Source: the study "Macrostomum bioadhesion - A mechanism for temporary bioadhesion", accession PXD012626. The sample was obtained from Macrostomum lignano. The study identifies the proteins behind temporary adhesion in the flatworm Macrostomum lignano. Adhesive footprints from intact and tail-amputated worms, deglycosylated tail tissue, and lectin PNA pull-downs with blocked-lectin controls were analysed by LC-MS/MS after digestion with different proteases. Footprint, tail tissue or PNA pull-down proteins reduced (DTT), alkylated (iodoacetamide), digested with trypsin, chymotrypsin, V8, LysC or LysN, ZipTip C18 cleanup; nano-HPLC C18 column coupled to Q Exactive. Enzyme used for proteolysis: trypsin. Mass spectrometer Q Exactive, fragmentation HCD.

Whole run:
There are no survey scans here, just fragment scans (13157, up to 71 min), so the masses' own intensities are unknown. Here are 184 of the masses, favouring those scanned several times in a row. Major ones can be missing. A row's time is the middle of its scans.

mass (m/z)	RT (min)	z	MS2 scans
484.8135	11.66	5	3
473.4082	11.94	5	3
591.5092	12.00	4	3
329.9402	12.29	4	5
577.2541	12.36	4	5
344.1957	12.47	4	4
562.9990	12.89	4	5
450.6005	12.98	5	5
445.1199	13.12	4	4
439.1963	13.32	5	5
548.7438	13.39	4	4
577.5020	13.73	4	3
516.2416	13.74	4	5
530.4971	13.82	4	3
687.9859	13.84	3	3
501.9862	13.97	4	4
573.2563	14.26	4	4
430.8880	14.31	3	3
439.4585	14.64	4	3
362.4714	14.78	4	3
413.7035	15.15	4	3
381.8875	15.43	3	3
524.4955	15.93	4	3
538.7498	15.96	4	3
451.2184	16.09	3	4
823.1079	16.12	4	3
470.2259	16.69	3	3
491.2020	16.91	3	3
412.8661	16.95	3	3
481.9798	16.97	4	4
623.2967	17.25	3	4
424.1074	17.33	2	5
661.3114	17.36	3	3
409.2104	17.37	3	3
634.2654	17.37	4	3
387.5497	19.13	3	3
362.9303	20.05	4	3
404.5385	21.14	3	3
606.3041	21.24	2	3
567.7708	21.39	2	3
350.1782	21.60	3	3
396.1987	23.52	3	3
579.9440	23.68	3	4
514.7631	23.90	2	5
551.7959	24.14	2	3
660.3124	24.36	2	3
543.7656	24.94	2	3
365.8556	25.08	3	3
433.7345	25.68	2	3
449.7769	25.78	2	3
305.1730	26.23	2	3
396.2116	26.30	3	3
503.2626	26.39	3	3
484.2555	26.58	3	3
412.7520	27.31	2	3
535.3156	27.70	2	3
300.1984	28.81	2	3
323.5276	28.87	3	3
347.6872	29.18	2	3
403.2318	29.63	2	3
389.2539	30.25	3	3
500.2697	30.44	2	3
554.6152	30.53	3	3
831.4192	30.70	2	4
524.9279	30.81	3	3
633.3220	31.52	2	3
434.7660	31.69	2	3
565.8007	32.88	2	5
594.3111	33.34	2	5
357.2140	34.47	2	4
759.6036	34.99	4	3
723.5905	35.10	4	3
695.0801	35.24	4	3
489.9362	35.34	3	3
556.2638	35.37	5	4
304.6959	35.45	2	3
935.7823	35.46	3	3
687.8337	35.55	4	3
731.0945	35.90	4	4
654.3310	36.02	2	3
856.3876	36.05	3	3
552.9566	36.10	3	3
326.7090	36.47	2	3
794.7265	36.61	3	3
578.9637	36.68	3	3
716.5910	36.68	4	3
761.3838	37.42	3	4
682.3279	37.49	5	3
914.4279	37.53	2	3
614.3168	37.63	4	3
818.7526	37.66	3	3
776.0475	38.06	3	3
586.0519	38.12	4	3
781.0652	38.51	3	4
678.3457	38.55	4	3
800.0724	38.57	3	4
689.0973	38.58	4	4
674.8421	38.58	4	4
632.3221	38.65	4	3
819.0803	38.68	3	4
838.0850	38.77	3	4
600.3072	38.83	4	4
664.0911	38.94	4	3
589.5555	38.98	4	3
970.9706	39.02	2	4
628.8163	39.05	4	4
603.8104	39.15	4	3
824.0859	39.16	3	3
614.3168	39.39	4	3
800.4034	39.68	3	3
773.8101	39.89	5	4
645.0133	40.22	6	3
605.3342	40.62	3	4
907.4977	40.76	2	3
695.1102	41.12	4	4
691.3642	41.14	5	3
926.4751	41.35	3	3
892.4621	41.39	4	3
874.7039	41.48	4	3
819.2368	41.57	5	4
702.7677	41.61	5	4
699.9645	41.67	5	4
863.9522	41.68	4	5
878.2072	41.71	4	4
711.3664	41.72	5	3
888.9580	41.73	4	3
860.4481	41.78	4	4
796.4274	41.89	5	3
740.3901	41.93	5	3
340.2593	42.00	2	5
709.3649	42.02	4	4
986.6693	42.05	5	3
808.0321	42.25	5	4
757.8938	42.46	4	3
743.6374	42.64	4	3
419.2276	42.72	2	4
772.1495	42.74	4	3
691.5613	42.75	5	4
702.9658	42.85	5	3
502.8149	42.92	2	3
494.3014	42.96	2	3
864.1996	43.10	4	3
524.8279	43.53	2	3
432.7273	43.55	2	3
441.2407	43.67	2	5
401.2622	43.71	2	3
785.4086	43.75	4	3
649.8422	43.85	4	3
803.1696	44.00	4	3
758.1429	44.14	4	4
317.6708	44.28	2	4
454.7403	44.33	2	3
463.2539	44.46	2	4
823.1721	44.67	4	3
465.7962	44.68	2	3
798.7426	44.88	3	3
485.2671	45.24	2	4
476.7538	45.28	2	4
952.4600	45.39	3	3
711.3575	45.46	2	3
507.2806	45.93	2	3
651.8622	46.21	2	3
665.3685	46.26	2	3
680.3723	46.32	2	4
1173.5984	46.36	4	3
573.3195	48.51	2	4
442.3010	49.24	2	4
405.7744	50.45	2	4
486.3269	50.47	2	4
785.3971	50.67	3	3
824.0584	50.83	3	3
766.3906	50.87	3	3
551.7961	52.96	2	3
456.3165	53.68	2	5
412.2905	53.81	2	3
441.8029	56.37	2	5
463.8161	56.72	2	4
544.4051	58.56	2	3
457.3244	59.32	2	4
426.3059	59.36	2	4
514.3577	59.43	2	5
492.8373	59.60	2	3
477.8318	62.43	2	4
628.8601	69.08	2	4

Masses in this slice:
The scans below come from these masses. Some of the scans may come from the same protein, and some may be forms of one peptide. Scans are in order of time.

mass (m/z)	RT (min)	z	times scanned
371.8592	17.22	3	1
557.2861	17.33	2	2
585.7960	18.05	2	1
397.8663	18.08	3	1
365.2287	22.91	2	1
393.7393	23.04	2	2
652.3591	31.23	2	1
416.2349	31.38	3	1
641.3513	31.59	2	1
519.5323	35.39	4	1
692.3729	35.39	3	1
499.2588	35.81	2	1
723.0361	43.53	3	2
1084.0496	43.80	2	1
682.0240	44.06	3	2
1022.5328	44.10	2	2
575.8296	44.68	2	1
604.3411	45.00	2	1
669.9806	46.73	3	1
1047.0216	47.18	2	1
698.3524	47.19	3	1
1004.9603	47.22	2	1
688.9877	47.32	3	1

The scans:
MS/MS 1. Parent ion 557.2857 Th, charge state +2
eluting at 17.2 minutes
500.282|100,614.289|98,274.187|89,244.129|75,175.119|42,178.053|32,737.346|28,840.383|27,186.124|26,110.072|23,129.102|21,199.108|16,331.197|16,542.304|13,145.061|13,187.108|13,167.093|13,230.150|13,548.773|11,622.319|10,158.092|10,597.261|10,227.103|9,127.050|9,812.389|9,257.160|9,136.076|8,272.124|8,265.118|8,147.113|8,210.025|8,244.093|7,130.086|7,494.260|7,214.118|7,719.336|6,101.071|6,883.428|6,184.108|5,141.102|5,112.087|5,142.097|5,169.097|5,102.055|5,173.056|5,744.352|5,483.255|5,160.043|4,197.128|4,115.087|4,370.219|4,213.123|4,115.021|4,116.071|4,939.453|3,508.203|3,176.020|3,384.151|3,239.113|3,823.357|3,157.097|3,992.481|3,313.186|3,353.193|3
Peptide matches:
  NVREDPEVR - almost certain
Protein: Vitellogenin domain-containing protein (A0A1I8JCU4)
Peak identities:
102.055 immonium E
112.087 immonium R-NH3
158.092 y1-NH3+
175.119 y1+
186.124 a2+
199.108 PE-CO internal
214.118 b2+
227.103 PE internal
257.160 y2-NH3+
274.187 y2+
353.193 b3-NH3+
370.219 b3+
483.255 y4-NH3+
500.282 y4+
548.773 prec-NH3++
597.261 b5-NH3+
614.289 b5+
744.352 y6+
812.389 a7+
823.357 b7-NH3+
840.383 b7+
883.428 y7-NH3+
939.453 b8+

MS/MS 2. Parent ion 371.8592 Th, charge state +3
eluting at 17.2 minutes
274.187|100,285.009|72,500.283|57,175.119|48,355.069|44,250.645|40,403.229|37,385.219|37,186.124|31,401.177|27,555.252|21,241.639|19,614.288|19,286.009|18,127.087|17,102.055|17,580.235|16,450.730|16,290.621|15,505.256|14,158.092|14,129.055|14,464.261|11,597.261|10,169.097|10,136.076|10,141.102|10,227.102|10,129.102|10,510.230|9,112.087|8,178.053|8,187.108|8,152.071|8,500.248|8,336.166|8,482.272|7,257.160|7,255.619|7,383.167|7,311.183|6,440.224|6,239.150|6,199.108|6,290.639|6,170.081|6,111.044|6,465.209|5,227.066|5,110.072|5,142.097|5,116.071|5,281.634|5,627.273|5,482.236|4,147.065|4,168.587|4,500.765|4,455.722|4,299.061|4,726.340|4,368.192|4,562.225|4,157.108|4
The same neutral mass as scan 1, in a different charge state and at about the same time. The peaks in common include that scan's b5+, y1+, y2+ and y4+.
Peptide matches:
  NVREDPEVR - almost certain
Protein: Vitellogenin domain-containing protein (A0A1I8JCU4)
Peak identities:
102.055 immonium E
112.087 immonium R-NH3
157.108 y1-H2O+
158.092 y1-NH3+
175.119 y1+
186.124 a2+
199.108 PE-CO internal
227.102 PE internal
241.639 y4-H2O++
250.645 y4++
257.160 y2-NH3+
274.187 y2+
383.167 RED-H2O internal
385.219 y3-H2O+
401.177 RED internal
403.229 y3+
450.730 y7++
482.236 b4-NH3+
482.272 y4-H2O+
500.248 VRED internal
500.283 y4+
597.261 b5-NH3+
614.288 b5+
726.340 y6-H2O+

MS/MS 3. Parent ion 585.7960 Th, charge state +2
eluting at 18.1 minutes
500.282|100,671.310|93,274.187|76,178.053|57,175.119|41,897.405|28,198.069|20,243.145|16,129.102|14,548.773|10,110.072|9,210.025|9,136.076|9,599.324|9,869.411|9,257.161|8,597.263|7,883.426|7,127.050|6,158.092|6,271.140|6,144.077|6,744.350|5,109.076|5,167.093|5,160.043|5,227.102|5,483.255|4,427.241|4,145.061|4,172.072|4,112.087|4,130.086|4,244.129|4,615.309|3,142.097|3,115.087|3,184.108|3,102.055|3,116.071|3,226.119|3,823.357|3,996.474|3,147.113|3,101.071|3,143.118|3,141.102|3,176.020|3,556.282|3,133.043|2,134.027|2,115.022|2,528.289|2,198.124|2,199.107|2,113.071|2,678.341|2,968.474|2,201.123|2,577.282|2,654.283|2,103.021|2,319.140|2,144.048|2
Compared with scan 1, this peptide measures about 57.02 Da heavier. Recurring here: scan 1's y1+, y2+, y4+ and y6+. Moved by the same mass: that scan's b2+ to 271.140, b3+ to 427.241, b5+ to 671.310, b7+ to 897.405, b8+ to 996.474.
Peptide matches:
  (cam)-NVREDPEVR - highly likely
Protein: Vitellogenin domain-containing protein (A0A1I8JCU4)
Peak identities:
102.055 immonium E
112.087 immonium R-NH3
144.077 a1+
158.092 y1-NH3+
172.072 b1+
175.119 y1+
199.107 PE-CO internal
227.102 PE internal
243.145 a2+
257.161 y2-NH3+
271.140 b2+
274.187 y2+
427.241 b3+
483.255 y4-NH3+
500.282 y4+
528.289 a4+
556.282 b4+
577.282 prec-NH3++
615.309 y5+
654.283 b5-NH3+
671.310 b5+
744.350 y6+
869.411 a7+
883.426 y7-NH3+
897.405 b7+
968.474 a8+
996.474 b8+

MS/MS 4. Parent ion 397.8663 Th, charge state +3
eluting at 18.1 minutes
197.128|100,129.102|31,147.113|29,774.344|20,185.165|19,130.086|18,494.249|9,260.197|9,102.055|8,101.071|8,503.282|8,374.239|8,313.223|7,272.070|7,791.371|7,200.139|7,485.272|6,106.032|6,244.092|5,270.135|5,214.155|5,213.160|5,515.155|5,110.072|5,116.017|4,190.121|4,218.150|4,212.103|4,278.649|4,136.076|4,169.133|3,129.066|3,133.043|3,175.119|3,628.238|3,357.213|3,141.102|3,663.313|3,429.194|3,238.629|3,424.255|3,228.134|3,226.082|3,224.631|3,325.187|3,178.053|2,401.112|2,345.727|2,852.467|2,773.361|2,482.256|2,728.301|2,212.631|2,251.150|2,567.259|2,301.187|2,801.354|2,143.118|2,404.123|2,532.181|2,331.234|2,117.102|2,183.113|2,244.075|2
Peptide matches:
  (cam)-VLMQC(cam)ENIK - more likely than not
Protein: Vitellogenin domain-containing protein (A0A1I8JCU4), if the peptide is right
Peak identities:
101.071 immonium Q
102.055 immonium E
129.102 a1+
130.086 y1-NH3+
133.043 immonium C(cam)
147.113 y1+
260.197 y2+
357.213 y3-NH3+
374.239 y3+
404.123 C(cam)EN internal
485.272 y4-H2O+
503.282 y4+
532.181 QC(cam)EN internal
663.313 y5+
773.361 y6-H2O+
774.344 y6-NH3+
791.371 y6+

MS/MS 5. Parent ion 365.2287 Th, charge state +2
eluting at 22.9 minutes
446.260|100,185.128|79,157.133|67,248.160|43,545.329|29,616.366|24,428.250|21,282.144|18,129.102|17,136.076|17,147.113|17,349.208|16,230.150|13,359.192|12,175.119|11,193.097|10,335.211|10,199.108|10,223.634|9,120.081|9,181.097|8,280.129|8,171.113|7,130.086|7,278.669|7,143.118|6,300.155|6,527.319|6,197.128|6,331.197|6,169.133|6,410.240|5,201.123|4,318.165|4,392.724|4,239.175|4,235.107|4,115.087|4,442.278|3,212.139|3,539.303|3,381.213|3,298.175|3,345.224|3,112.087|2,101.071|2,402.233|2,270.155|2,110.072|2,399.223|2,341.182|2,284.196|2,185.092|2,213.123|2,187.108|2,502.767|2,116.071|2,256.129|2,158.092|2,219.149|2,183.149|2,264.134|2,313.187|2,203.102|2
Peptide matches:
  LAVPTTK - almost certain
Protein: Vitellogenin domain-containing protein (A0A1I8JCU4)
Peak identities:
129.102 y1-H2O+
130.086 y1-NH3+
143.118 AV-CO internal
147.113 y1+
157.133 a2+
169.133 VP-CO internal
171.113 AV internal
181.097 PT-H2O internal
185.092 TT-H2O internal
185.128 b2+
197.128 VP internal
199.108 PT internal
203.102 TT internal
223.634 y4++
230.150 y2-H2O+
248.160 y2+
282.144 PTT-H2O internal
284.196 b3+
298.175 VPT internal
300.155 PTT internal
331.197 y3-H2O+
349.208 y3+
399.223 VPTT internal
428.250 y4-H2O+
446.260 y4+
527.319 y5-H2O+
545.329 y5+
616.366 y6+

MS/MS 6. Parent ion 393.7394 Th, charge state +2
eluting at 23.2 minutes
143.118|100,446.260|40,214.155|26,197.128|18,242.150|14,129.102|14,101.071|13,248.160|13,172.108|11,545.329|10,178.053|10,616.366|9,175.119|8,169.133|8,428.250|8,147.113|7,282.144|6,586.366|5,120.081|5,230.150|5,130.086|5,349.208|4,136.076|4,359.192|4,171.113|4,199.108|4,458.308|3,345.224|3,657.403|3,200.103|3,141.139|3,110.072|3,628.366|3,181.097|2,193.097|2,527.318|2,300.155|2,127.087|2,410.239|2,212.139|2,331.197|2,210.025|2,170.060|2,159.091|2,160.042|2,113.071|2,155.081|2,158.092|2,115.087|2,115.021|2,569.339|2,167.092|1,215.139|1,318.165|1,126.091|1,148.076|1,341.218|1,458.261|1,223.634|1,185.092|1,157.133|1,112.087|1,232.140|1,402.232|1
Against scan 5, this peptide measures about 57.02 Da heavier. The peaks in common include that scan's y1+, y2+, y3+, y4+, y4++, y5+ and y6+. Moved by the same mass: scan 5's b2+ to 242.150, b3+ to 341.218.
Peptide matches:
  (cam)-LAVPTTK - highly likely
Protein: Vitellogenin domain-containing protein (A0A1I8JCU4)
Peak identities:
129.102 y1-H2O+
130.086 y1-NH3+
143.118 a1+
147.113 y1+
169.133 VP-CO internal
171.113 b1+
181.097 PT-H2O internal
197.128 VP internal
199.108 PT internal
214.155 a2+
223.634 y4++
230.150 y2-H2O+
242.150 b2+
248.160 y2+
282.144 PTT-H2O internal
300.155 PTT internal
331.197 y3-H2O+
341.218 b3+
349.208 y3+
428.250 y4-H2O+
446.260 y4+
527.318 y5-H2O+
545.329 y5+
616.366 y6+

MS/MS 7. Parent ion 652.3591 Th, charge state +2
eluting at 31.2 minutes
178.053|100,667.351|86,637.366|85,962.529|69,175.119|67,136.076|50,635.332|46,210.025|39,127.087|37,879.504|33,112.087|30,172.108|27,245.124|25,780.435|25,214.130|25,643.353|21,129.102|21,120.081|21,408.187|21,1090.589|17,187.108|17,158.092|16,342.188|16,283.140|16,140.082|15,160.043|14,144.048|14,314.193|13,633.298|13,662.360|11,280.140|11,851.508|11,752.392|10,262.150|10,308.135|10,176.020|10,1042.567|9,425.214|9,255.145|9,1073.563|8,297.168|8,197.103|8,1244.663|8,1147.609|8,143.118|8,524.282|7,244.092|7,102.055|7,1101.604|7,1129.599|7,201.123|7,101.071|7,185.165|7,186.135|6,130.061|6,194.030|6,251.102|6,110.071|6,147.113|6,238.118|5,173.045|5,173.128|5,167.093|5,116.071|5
Peptide matches:
  (cam)-RQPLDLVYSR - highly likely
Protein: Vitellogenin domain-containing protein (A0A1I8JCU4)
Peak identities:
101.071 immonium Q
112.087 immonium R-NH3
136.076 immonium Y
158.092 y1-NH3+
175.119 y1+
186.135 a1+
214.130 b1+
245.124 y2-NH3+
251.102 YS internal
262.150 y2+
314.193 a2+
342.188 b2+
408.187 y3-NH3+
425.214 y3+
524.282 y4+
637.366 y5+
643.353 prec-H2O++
667.351 b5+
752.392 y6+
780.435 b6+
851.508 a7+
879.504 b7+
962.529 y8+
1042.567 b8+
1073.563 y9-NH3+
1090.589 y9+
1101.604 a9+
1129.599 b9+

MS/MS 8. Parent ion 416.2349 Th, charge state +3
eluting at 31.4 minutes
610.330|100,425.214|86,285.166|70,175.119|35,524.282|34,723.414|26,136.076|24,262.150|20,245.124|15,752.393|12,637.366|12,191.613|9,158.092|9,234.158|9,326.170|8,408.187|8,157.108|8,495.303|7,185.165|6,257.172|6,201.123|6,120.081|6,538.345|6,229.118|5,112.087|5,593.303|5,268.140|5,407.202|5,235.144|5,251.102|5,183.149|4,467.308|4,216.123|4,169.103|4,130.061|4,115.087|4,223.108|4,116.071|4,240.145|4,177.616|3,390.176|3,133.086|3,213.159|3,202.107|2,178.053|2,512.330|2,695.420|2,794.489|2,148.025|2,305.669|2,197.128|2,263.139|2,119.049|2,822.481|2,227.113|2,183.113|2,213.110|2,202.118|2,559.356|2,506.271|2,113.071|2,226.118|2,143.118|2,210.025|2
Compared with scan 7, this peptide measures about 57.02 Da lighter. The peaks in common include scan 7's y1+, y2+, y3+, y4+, y5+ and y6+. Moved by the same mass: that scan's b2+ to 285.166, b5+ to 610.330, b6+ to 723.414, b7+ to 822.481.
Peptide matches:
  RQPLDLVYSR - almost certain
Protein: Vitellogenin domain-containing protein (A0A1I8JCU4)
Peak identities:
112.087 immonium R-NH3
136.076 immonium Y
157.108 y1-H2O+
158.092 y1-NH3+
175.119 y1+
185.165 LV-CO internal
191.613 b3++
201.123 LD-CO internal
213.110 y3++
213.159 LV internal
223.108 YS-CO internal
226.118 QP internal
229.118 LD internal
235.144 VY-CO internal
245.124 y2-NH3+
251.102 YS internal
257.172 a2+
262.150 y2+
263.139 VY internal
268.140 b2-NH3+
285.166 b2+
305.669 b5++
326.170 PLD internal
407.202 y3-H2O+
408.187 y3-NH3+
425.214 y3+
467.308 a4+
495.303 b4+
506.271 y4-H2O+
524.282 y4+
593.303 b5-NH3+
610.330 b5+
637.366 y5+
695.420 a6+
723.414 b6+
752.393 y6+
794.489 a7+
822.481 b7+

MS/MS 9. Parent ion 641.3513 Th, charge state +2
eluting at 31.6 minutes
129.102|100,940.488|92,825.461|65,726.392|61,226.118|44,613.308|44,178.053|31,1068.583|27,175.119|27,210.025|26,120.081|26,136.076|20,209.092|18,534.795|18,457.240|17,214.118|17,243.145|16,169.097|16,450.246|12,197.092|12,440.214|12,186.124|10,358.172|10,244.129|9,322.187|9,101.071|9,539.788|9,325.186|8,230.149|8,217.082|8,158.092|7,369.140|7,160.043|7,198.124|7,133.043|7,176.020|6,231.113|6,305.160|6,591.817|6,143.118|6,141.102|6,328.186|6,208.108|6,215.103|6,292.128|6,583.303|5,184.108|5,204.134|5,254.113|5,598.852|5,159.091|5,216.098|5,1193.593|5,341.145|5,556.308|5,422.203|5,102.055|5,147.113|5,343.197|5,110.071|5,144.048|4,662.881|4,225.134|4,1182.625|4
Peptide matches:
  VNKDVLYQFR - almost certain
Protein: Vitellogenin domain-containing protein (A0A1I8JCU4)
Peak identities:
101.071 immonium Q
120.081 immonium F
136.076 immonium Y
158.092 y1-NH3+
175.119 y1+
186.124 a2+
197.092 b2-NH3+
214.118 b2+
215.103 DV internal
243.145 NK internal
244.129 KD internal
292.128 YQ internal
305.160 y2-NH3+
322.187 y2+
325.186 b3-NH3+
328.186 DVL internal
343.197 KDV internal
358.172 NKD internal
440.214 b4-NH3+
450.246 y3+
457.240 b4+
534.795 y8++
556.308 b5+
583.303 y9-NH3++
591.817 y9++
613.308 y4+
726.392 y5+
825.461 y6+
940.488 y7+
1068.583 y8+
1182.625 y9+

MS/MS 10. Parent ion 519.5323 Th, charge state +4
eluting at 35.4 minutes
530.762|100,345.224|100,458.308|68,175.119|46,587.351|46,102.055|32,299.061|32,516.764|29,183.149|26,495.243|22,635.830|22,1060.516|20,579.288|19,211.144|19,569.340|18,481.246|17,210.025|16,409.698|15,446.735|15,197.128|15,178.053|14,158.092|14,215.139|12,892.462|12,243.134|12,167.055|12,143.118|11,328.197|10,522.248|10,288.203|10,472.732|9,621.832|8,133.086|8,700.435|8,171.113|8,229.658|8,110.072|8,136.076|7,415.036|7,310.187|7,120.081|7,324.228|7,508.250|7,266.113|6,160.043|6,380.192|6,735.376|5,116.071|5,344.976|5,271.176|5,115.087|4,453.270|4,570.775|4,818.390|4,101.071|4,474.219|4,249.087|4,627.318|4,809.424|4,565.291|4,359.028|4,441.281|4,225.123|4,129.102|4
Peptide matches: unassigned

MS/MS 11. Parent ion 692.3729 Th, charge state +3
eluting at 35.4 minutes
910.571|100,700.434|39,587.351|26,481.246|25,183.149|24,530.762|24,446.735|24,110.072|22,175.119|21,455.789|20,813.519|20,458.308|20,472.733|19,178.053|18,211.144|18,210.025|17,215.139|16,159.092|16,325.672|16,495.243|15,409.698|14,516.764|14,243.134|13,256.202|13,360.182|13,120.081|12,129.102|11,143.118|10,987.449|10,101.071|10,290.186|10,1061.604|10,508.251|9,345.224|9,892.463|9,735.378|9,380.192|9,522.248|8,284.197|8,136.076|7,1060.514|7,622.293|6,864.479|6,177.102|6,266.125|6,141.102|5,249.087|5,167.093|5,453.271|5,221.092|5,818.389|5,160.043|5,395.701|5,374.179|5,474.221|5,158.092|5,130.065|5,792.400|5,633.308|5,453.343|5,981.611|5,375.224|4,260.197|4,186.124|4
Peptide matches: no peptide assigned

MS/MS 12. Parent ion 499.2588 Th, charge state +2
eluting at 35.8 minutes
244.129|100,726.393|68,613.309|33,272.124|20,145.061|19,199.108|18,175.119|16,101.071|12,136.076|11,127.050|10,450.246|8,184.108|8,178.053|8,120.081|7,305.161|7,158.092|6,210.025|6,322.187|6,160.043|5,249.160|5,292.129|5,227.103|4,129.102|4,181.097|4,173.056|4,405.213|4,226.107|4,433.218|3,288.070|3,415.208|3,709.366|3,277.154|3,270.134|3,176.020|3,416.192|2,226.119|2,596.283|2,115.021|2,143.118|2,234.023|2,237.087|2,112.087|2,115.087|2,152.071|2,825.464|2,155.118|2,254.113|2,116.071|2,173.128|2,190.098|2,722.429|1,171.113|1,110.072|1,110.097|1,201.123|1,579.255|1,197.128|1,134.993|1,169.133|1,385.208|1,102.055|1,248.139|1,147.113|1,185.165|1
Compared with scan 9, this peptide measures about 284.19 Da lighter. Recurring here: scan 9's y1+, y2+, y3+, y4+, y5+ and y6+. Moved by the same mass: scan 9's b4+ to 173.056 (b1+ here), b5+ to 272.124 (b2+ here).
Peptide matches:
  (cam)-DVLYQFR - more likely than not
  D(cam)VLYQFR - less likely
Protein: Vitellogenin domain-containing protein (A0A1I8JCU4)
Peak identities, taking the likeliest candidate:
101.071 immonium Q
112.087 immonium R-NH3
120.081 immonium F
136.076 immonium Y
145.061 a1+
158.092 y1-NH3+
173.056 b1+
175.119 y1+
244.129 a2+
249.160 LY-CO internal
254.113 b2-H2O+
272.124 b2+
277.154 LY internal
292.129 YQ internal
305.161 y2-NH3+
322.187 y2+
385.208 b3+
405.213 LYQ internal
433.218 y3-NH3+
450.246 y3+
596.283 y4-NH3+
613.309 y4+
709.366 y5-NH3+
726.393 y5+
825.464 y6+

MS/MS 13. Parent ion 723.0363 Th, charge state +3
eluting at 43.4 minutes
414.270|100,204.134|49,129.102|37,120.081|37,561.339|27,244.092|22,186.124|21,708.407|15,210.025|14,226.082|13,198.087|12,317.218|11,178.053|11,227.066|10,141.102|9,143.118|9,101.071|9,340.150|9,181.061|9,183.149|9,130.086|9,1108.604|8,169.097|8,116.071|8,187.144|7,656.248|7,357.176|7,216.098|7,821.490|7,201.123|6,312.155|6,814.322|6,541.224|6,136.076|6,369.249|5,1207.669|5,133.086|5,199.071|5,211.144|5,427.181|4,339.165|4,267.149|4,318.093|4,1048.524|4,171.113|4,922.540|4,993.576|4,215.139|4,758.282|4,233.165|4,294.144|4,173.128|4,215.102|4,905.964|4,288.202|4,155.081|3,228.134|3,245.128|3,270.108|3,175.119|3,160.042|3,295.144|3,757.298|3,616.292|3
Peptide matches: unidentified

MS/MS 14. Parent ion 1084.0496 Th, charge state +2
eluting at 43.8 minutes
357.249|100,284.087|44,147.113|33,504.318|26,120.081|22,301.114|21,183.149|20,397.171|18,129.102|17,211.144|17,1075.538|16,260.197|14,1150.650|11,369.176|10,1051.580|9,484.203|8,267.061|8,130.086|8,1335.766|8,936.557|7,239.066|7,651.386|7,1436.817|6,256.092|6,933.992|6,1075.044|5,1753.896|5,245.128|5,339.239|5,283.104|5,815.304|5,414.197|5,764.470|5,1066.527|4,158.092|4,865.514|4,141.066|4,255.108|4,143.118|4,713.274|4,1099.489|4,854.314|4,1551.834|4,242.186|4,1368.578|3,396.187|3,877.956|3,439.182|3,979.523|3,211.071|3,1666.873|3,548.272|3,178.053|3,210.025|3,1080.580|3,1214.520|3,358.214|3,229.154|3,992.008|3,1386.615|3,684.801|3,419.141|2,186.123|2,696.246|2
Peptide matches:
  QD(cam)LSDDTGKVDATLFFPLK - about even
  (cam)-QDLSDDTGKVDATLFFPLK - less likely
Protein: Vitellogenin domain-containing protein (A0A1I8JCU4), if the peptide is right
Peak identities, taking the likeliest candidate:
120.081 immonium F
129.102 y1-H2O+
130.086 y1-NH3+
147.113 y1+
183.149 PL-CO internal
186.123 GK internal
211.144 PL internal
242.186 y2-H2O+
245.128 FP internal
260.197 y2+
283.104 b2-H2O+
284.087 b2-NH3+
301.114 b2+
339.239 y3-H2O+
357.249 y3+
358.214 FPL internal
396.187 b3-H2O+
397.171 b3-NH3+
414.197 b3+
419.141 SDDT internal
484.203 b4-NH3+
504.318 y4+
651.386 y5+
713.274 b6-H2O+
764.470 y6+
815.304 b7-NH3+
865.514 y7+
933.992 y17++
936.557 y8+
1051.580 y9+
1075.044 prec-H2O++
1075.538 prec-NH3++
1099.489 b10-NH3+
1150.650 y10+
1214.520 b11-NH3+
1335.766 y12+
1436.817 y13+
1551.834 y14+
1666.873 y15+
1753.896 y16+

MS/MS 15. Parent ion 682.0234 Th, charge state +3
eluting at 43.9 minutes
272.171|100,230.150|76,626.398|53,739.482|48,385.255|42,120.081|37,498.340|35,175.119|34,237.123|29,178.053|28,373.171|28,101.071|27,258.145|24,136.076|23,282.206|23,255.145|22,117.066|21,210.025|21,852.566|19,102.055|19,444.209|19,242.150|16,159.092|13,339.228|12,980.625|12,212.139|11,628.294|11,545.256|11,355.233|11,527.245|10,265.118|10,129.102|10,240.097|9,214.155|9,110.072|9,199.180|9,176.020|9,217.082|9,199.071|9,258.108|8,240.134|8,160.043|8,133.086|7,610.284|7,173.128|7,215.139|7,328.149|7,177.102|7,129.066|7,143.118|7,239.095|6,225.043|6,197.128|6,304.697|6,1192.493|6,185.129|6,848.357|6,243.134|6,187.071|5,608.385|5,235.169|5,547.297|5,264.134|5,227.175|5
Peptide matches:
  (cam)-SLDATTSDSEQLLQILPR - more likely than not
Protein: Vitellogenin domain-containing protein (A0A1I8JCU4), if the peptide is right
Peak identities:
101.071 immonium Q
102.055 immonium E
117.066 a1+
175.119 y1+
187.071 DA internal
199.071 SE-H2O internal
199.180 LL-CO internal
214.155 QL-CO internal
217.082 SE internal
227.175 LL internal
230.150 a2+
240.097 EQ-H2O internal
240.134 b2-H2O+
242.150 QL internal
255.145 y2-NH3+
258.108 EQ internal
258.145 b2+
272.171 y2+
355.233 QLL internal
373.171 b3+
385.255 y3+
444.209 b4+
498.340 y4+
527.245 b5-H2O+
545.256 b5+
626.398 y5+
628.294 b6-H2O+
739.482 y6+
848.357 b8+
852.566 y7+
980.625 y8+
1192.493 b11+

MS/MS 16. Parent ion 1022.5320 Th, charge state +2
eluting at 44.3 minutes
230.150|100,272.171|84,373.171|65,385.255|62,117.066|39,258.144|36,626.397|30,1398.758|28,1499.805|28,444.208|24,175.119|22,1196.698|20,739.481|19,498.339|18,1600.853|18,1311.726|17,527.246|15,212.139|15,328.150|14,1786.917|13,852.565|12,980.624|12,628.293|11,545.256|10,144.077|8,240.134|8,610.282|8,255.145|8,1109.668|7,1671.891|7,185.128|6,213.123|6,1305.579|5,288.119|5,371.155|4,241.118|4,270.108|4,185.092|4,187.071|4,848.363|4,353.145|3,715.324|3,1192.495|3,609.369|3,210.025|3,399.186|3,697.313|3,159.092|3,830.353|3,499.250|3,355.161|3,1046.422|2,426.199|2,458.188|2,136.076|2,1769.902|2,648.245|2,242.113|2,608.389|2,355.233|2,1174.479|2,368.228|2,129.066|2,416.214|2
Peptide matches:
  (cam)-SLDATTSDSEQLLQILPR - about even
Protein: Vitellogenin domain-containing protein (A0A1I8JCU4), if the peptide is right
Peak identities:
117.066 a1+
175.119 y1+
187.071 DA internal
230.150 a2+
240.134 b2-H2O+
255.145 y2-NH3+
258.144 b2+
270.108 DAT-H2O internal
272.171 y2+
288.119 DAT internal
355.161 b3-H2O+
355.233 QLL internal
368.228 y3-NH3+
373.171 b3+
385.255 y3+
416.214 a4+
426.199 b4-H2O+
444.208 b4+
498.339 y4+
527.246 b5-H2O+
545.256 b5+
609.369 y5-NH3+
626.397 y5+
628.293 b6-H2O+
715.324 b7-H2O+
739.481 y6+
830.353 b8-H2O+
848.363 b8+
852.565 y7+
980.624 y8+
1046.422 b10-H2O+
1109.668 y9+
1174.479 b11-H2O+
1192.495 b11+
1196.698 y10+
1305.579 b12+
1311.726 y11+
1398.758 y12+
1499.805 y13+
1600.853 y14+
1671.891 y15+
1769.902 y16-NH3+
1786.917 y16+

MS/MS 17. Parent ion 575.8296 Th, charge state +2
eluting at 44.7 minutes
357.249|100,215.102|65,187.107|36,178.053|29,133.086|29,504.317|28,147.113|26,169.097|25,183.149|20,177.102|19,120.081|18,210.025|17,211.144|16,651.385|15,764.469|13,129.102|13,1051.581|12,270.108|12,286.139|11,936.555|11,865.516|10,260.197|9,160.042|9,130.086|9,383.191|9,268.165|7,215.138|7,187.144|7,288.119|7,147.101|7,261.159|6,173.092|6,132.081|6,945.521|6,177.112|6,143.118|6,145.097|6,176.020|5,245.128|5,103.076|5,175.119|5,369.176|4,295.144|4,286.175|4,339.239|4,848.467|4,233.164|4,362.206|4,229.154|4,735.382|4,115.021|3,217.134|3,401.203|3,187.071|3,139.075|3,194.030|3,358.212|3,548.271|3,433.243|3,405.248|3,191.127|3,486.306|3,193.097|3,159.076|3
Peptide matches:
  VDATLFFPLK - almost certain
Protein: Vitellogenin domain-containing protein (A0A1I8JCU4)
Peak identities:
120.081 immonium F
129.102 y1-H2O+
130.086 y1-NH3+
145.097 AT-CO internal
147.113 y1+
159.076 DA-CO internal
173.092 AT internal
183.149 PL-CO internal
187.071 DA internal
187.107 a2+
187.144 TL-CO internal
211.144 PL internal
215.102 b2+
215.138 TL internal
217.134 FP-CO internal
233.164 LF-CO internal
245.128 FP internal
260.197 y2+
261.159 LF internal
268.165 ATL-H2O internal
270.108 DAT-H2O internal
286.139 b3+
286.175 ATL internal
288.119 DAT internal
295.144 FF internal
339.239 y3-H2O+
357.249 y3+
358.212 FPL internal
362.206 TLF internal
369.176 b4-H2O+
401.203 DATL internal
433.243 ATLF internal
486.306 y4-H2O+
504.317 y4+
651.385 y5+
764.469 y6+
865.516 y7+
936.555 y8+
1051.581 y9+

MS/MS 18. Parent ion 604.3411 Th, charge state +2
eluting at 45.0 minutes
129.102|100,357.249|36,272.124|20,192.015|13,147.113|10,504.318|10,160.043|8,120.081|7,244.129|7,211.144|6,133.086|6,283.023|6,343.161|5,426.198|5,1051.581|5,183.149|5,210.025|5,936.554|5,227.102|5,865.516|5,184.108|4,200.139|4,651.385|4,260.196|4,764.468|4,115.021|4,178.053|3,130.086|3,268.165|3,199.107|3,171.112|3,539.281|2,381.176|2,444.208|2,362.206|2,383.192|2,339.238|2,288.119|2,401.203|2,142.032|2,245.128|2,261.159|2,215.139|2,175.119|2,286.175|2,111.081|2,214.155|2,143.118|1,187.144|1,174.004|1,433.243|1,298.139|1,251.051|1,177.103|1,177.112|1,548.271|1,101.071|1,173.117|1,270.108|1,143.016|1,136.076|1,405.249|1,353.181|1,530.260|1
Compared with scan 17, the neutral mass is about 57.02 Da heavier. The peaks in common include scan 17's y2+, y3+, y4+, y5+, y6+, y7+, y8+ and y9+. Shifted by that mass: that scan's b2+ to 272.124, b3+ to 343.161.
Peptide matches:
  (cam)-VDATLFFPLK - highly likely
Protein: Vitellogenin domain-containing protein (A0A1I8JCU4)
Peak identities:
120.081 immonium F
129.102 a1+
130.086 y1-NH3+
147.113 y1+
183.149 PL-CO internal
187.144 TL-CO internal
211.144 PL internal
215.139 TL internal
244.129 a2+
245.128 FP internal
260.196 y2+
261.159 LF internal
268.165 ATL-H2O internal
270.108 DAT-H2O internal
272.124 b2+
286.175 ATL internal
288.119 DAT internal
339.238 y3-H2O+
343.161 b3+
357.249 y3+
362.206 TLF internal
401.203 DATL internal
426.198 b4-H2O+
433.243 ATLF internal
444.208 b4+
504.318 y4+
539.281 b5-H2O+
651.385 y5+
764.468 y6+
865.516 y7+
936.554 y8+
1051.581 y9+

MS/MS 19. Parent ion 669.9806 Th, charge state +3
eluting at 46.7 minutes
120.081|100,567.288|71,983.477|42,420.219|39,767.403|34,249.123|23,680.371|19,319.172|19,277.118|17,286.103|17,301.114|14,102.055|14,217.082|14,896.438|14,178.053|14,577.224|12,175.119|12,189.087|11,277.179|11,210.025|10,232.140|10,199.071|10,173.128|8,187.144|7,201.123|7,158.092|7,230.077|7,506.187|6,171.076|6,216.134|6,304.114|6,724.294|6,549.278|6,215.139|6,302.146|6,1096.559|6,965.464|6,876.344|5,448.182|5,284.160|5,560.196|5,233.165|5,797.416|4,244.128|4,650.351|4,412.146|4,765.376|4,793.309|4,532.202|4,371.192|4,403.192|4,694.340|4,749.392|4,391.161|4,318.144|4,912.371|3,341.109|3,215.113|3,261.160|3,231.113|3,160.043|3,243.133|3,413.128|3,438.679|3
Peptide matches:
  FENDAFSTISESLFTSGR - almost certain
Protein: Vitellogenin domain-containing protein (A0A1I8JCU4)
Peak identities:
102.055 immonium E
120.081 immonium F
158.092 y1-NH3+
171.076 ST-H2O internal
173.128 IS-CO internal
175.119 y1+
187.144 TI-CO internal
189.087 ST internal
199.071 SE-H2O internal
201.123 IS internal
215.113 y2-NH3+
215.139 TI internal
217.082 SE internal
230.077 ND internal
232.140 y2+
233.165 LF-CO internal
249.123 a2+
261.160 LF internal
277.118 b2+
286.103 SES-H2O internal
301.114 NDA internal
302.146 y3-NH3+
304.114 SES internal
319.172 y3+
391.161 b3+
403.192 y4-NH3+
420.219 y4+
448.182 NDAF internal
506.187 b4+
549.278 y5-H2O+
560.196 b5-NH3+
567.288 y5+
577.224 b5+
680.371 y6+
724.294 b6+
749.392 y7-H2O+
767.403 y7+
793.309 b7-H2O+
896.438 y8+
912.371 b8+
965.464 y9-H2O+
983.477 y9+
1096.559 y10+

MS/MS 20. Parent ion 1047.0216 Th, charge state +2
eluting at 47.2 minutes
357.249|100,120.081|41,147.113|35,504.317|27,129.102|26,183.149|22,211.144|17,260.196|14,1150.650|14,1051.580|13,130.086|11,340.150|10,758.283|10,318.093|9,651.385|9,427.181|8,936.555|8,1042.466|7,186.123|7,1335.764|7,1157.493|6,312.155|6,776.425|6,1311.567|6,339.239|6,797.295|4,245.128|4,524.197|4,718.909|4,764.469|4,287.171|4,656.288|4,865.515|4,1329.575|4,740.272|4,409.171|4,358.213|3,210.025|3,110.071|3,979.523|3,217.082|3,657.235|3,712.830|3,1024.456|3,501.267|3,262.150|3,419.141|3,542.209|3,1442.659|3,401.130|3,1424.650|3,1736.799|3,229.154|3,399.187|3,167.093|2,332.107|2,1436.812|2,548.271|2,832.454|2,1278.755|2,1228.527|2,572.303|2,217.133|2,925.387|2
Compared with scan 18, this peptide measures about 885.36 Da heavier. Shared peaks include scan 18's y2+, y3+, y4+, y5+, y6+, y7+, y8+ and y9+. Shifted by that mass: scan 18's b2+ to 1157.493 (b11+ here), b3+ to 1228.527 (b12+ here), b4+ to 1329.575 (b13+ here).
Peptide matches:
  (pyro)-QDLSDDTGKVDATLFFPLK - almost certain
Protein: Vitellogenin domain-containing protein (A0A1I8JCU4)
Peak identities:
120.081 immonium F
129.102 y1-H2O+
130.086 y1-NH3+
147.113 y1+
183.149 PL-CO internal
186.123 GK internal
211.144 PL internal
217.082 DT internal
217.133 FP-CO internal
245.128 FP internal
260.196 y2+
287.171 TGK internal
312.155 a3+
318.093 SDD internal
332.107 DDT internal
339.239 y3-H2O+
340.150 b3+
357.249 y3+
358.213 FPL internal
399.187 a4+
409.171 b4-H2O+
419.141 SDDT internal
427.181 b4+
504.317 y4+
524.197 b5-H2O+
542.209 b5+
651.385 y5+
656.288 b13-H2O++
657.235 b6+
712.830 b14-H2O++
718.909 y13++
740.272 b7-H2O+
758.283 b7+
764.469 y6+
776.425 y14++
797.295 b8-H2O+
865.515 y7+
925.387 b9-H2O+
936.555 y8+
1024.456 b10-H2O+
1042.466 b10+
1051.580 y9+
1150.650 y10+
1157.493 b11+
1228.527 b12+
1278.755 y11+
1311.567 b13-H2O+
1329.575 b13+
1335.764 y12+
1424.650 b14-H2O+
1436.812 y13+
1442.659 b14+
1736.799 b16+

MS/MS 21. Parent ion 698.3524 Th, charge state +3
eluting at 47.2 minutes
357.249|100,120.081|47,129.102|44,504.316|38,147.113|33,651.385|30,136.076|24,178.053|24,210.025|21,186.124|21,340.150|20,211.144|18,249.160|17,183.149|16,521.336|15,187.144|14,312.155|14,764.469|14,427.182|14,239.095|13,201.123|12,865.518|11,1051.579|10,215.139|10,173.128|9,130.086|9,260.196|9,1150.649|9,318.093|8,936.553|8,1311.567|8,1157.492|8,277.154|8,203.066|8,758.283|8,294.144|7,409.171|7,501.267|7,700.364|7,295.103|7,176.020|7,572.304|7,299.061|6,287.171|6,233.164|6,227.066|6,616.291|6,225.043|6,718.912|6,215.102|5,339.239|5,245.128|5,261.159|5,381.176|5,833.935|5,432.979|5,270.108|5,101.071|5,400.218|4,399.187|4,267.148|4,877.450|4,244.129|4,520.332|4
The same neutral mass as scan 20, in a different charge state and at about the same time. Shared peaks include scan 20's y4+, y5+, y6+, y7+, y8+, y9+, y10+ and y13++.
Peptide matches:
  (pyro)-QDLSDDTGKVDATLFFPLK - almost certain
Protein: Vitellogenin domain-containing protein (A0A1I8JCU4)
Peak identities:
101.071 immonium Q
120.081 immonium F
129.102 y1-H2O+
130.086 y1-NH3+
147.113 y1+
173.128 LS-CO internal
183.149 PL-CO internal
186.124 GK internal
187.144 TL-CO internal
201.123 LS internal
203.066 SD internal
211.144 PL internal
215.102 VD internal
215.139 TL internal
227.066 b2+
233.164 LF-CO internal
245.128 FP internal
260.196 y2+
261.159 LF internal
287.171 TGK internal
312.155 a3+
318.093 SDD internal
339.239 y3-H2O+
340.150 b3+
357.249 y3+
399.187 a4+
400.218 GKVD internal
409.171 b4-H2O+
427.182 b4+
504.316 y4+
651.385 y5+
718.912 y13++
758.283 b7+
764.469 y6+
833.935 y15++
865.518 y7+
877.450 y16++
936.553 y8+
1051.579 y9+
1150.649 y10+
1157.492 b11+
1311.567 b13-H2O+

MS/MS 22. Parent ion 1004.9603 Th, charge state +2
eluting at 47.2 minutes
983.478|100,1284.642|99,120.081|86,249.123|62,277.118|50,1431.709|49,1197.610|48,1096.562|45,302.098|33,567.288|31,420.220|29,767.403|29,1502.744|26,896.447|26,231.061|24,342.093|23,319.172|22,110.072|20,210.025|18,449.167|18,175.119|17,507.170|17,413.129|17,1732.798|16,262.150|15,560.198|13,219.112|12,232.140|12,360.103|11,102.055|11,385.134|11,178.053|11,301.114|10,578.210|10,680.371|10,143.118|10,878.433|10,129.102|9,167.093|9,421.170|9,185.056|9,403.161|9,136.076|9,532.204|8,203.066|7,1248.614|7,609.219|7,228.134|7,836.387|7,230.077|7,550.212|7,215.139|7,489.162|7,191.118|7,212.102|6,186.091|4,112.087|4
Compared with scan 19, the neutral mass is about 0.99 Da heavier. Recurring here: scan 19's y3+, y4+, y5+, y6+, y7+, y8+, y9+ and y10+. Moved by the same mass: that scan's b4+ to 507.170, b5+ to 578.210.
Peptide matches:
  FEN(deam)DAFSTISESLFTSGR - almost certain
Protein: Vitellogenin domain-containing protein (A0A1I8JCU4)
Peak identities:
102.055 immonium E
112.087 immonium R-NH3
120.081 immonium F
175.119 y1+
191.118 AF-CO internal
203.066 N(deam)D-CO internal
215.139 TI internal
219.112 AF internal
231.061 N(deam)D internal
232.140 y2+
249.123 a2+
277.118 b2+
302.098 N(deam)DA internal
319.172 y3+
342.093 EN(deam)D-H2O internal
360.103 EN(deam)D internal
420.220 y4+
421.170 DAFS internal
449.167 N(deam)DAF internal
489.162 b4-H2O+
507.170 b4+
550.212 a5+
560.198 b5-H2O+
567.288 y5+
578.210 b5+
680.371 y6+
767.403 y7+
878.433 y8-H2O+
896.447 y8+
983.478 y9+
1096.562 y10+
1197.610 y11+
1284.642 y12+
1431.709 y13+
1502.744 y14+
1732.798 y16+

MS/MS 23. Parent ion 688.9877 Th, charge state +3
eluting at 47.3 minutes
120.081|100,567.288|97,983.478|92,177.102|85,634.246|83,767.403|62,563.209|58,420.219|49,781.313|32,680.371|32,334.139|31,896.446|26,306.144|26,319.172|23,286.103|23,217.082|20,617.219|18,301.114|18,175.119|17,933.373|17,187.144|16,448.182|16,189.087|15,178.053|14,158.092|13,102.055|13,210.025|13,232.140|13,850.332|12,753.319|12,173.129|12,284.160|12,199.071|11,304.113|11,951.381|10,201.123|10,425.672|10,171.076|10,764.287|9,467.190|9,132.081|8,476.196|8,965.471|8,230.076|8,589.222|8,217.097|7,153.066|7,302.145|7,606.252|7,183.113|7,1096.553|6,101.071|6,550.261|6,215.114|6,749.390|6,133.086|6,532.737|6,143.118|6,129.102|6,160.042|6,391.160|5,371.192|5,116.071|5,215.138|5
Against scan 19, the neutral mass is about 57.02 Da heavier. The peaks in common include scan 19's y3+, y4+, y5+, y6+, y7+, y8+, y9+ and y10+. Shifted by that mass: scan 19's b2+ to 334.139, b3+ to 448.182, b4+ to 563.209, b5+ to 634.246, b6+ to 781.313.
Peptide matches:
  (cam)-FENDAFSTISESLFTSGR - more likely than not
Protein: Vitellogenin domain-containing protein (A0A1I8JCU4), if the peptide is right
Peak identities:
102.055 immonium E
120.081 immonium F
158.092 y1-NH3+
171.076 ST-H2O internal
173.129 IS-CO internal
175.119 y1+
177.102 a1+
183.113 IS-H2O internal
187.144 TI-CO internal
189.087 ST internal
199.071 SE-H2O internal
201.123 IS internal
215.114 y2-NH3+
215.138 TI internal
217.082 SE internal
230.076 ND internal
232.140 y2+
286.103 SES-H2O internal
301.114 NDA internal
302.145 y3-NH3+
304.113 SES internal
306.144 a2+
319.172 y3+
334.139 b2+
420.219 y4+
448.182 b3+
550.261 y5-NH3+
563.209 b4+
567.288 y5+
606.252 a5+
617.219 b5-NH3+
634.246 b5+
680.371 y6+
749.390 y7-H2O+
753.319 a6+
764.287 b6-NH3+
767.403 y7+
781.313 b6+
850.332 b7-H2O+
896.446 y8+
951.381 b8-H2O+
965.471 y9-H2O+
983.478 y9+
1096.553 y10+

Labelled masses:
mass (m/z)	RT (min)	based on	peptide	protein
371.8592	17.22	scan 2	NVREDPEVR	Vitellogenin domain-containing protein (A0A1I8JCU4)
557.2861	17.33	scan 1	NVREDPEVR	Vitellogenin domain-containing protein (A0A1I8JCU4)
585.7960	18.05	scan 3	(cam)-NVREDPEVR	Vitellogenin domain-containing protein (A0A1I8JCU4)
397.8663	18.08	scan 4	(cam)-VLMQC(cam)ENIK (uncertain)	Vitellogenin domain-containing protein (A0A1I8JCU4), if the peptide is right
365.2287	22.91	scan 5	LAVPTTK	Vitellogenin domain-containing protein (A0A1I8JCU4)
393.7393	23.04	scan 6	(cam)-LAVPTTK	Vitellogenin domain-containing protein (A0A1I8JCU4)
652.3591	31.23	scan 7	(cam)-RQPLDLVYSR	Vitellogenin domain-containing protein (A0A1I8JCU4)
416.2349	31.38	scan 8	RQPLDLVYSR	Vitellogenin domain-containing protein (A0A1I8JCU4)
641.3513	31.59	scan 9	VNKDVLYQFR	Vitellogenin domain-containing protein (A0A1I8JCU4)
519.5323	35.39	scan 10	unknown	-
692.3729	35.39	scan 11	unknown	-
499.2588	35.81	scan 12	(cam)-DVLYQFR (site uncertain)	Vitellogenin domain-containing protein (A0A1I8JCU4)
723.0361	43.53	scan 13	unknown	-
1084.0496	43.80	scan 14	QD(cam)LSDDTGKVDATLFFPLK (uncertain)	Vitellogenin domain-containing protein (A0A1I8JCU4), if the peptide is right
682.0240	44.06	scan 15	(cam)-SLDATTSDSEQLLQILPR (uncertain)	Vitellogenin domain-containing protein (A0A1I8JCU4), if the peptide is right
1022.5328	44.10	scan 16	(cam)-SLDATTSDSEQLLQILPR (uncertain)	Vitellogenin domain-containing protein (A0A1I8JCU4), if the peptide is right
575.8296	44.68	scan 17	VDATLFFPLK	Vitellogenin domain-containing protein (A0A1I8JCU4)
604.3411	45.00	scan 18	(cam)-VDATLFFPLK	Vitellogenin domain-containing protein (A0A1I8JCU4)
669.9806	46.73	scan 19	FENDAFSTISESLFTSGR	Vitellogenin domain-containing protein (A0A1I8JCU4)
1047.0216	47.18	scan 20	(pyro)-QDLSDDTGKVDATLFFPLK	Vitellogenin domain-containing protein (A0A1I8JCU4)
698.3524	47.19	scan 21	(pyro)-QDLSDDTGKVDATLFFPLK	Vitellogenin domain-containing protein (A0A1I8JCU4)
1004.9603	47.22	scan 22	FEN(deam)DAFSTISESLFTSGR	Vitellogenin domain-containing protein (A0A1I8JCU4)
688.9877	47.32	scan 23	(cam)-FENDAFSTISESLFTSGR (uncertain)	Vitellogenin domain-containing protein (A0A1I8JCU4), if the peptide is right

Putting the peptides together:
- Scans 1, 2, 3, 5, 6, 7, 8, 9, 12, 17, 18, 19, 20, 21 and 22: 8 peptides of Vitellogenin domain-containing protein (A0A1I8JCU4). These scans cover residues 665-673, 742-751, 948-966, 992-1001, 1018-1024 and 1030-1047 of its 2081 residues. Scans 4, 14, 15, 16 and 23 may belong here too.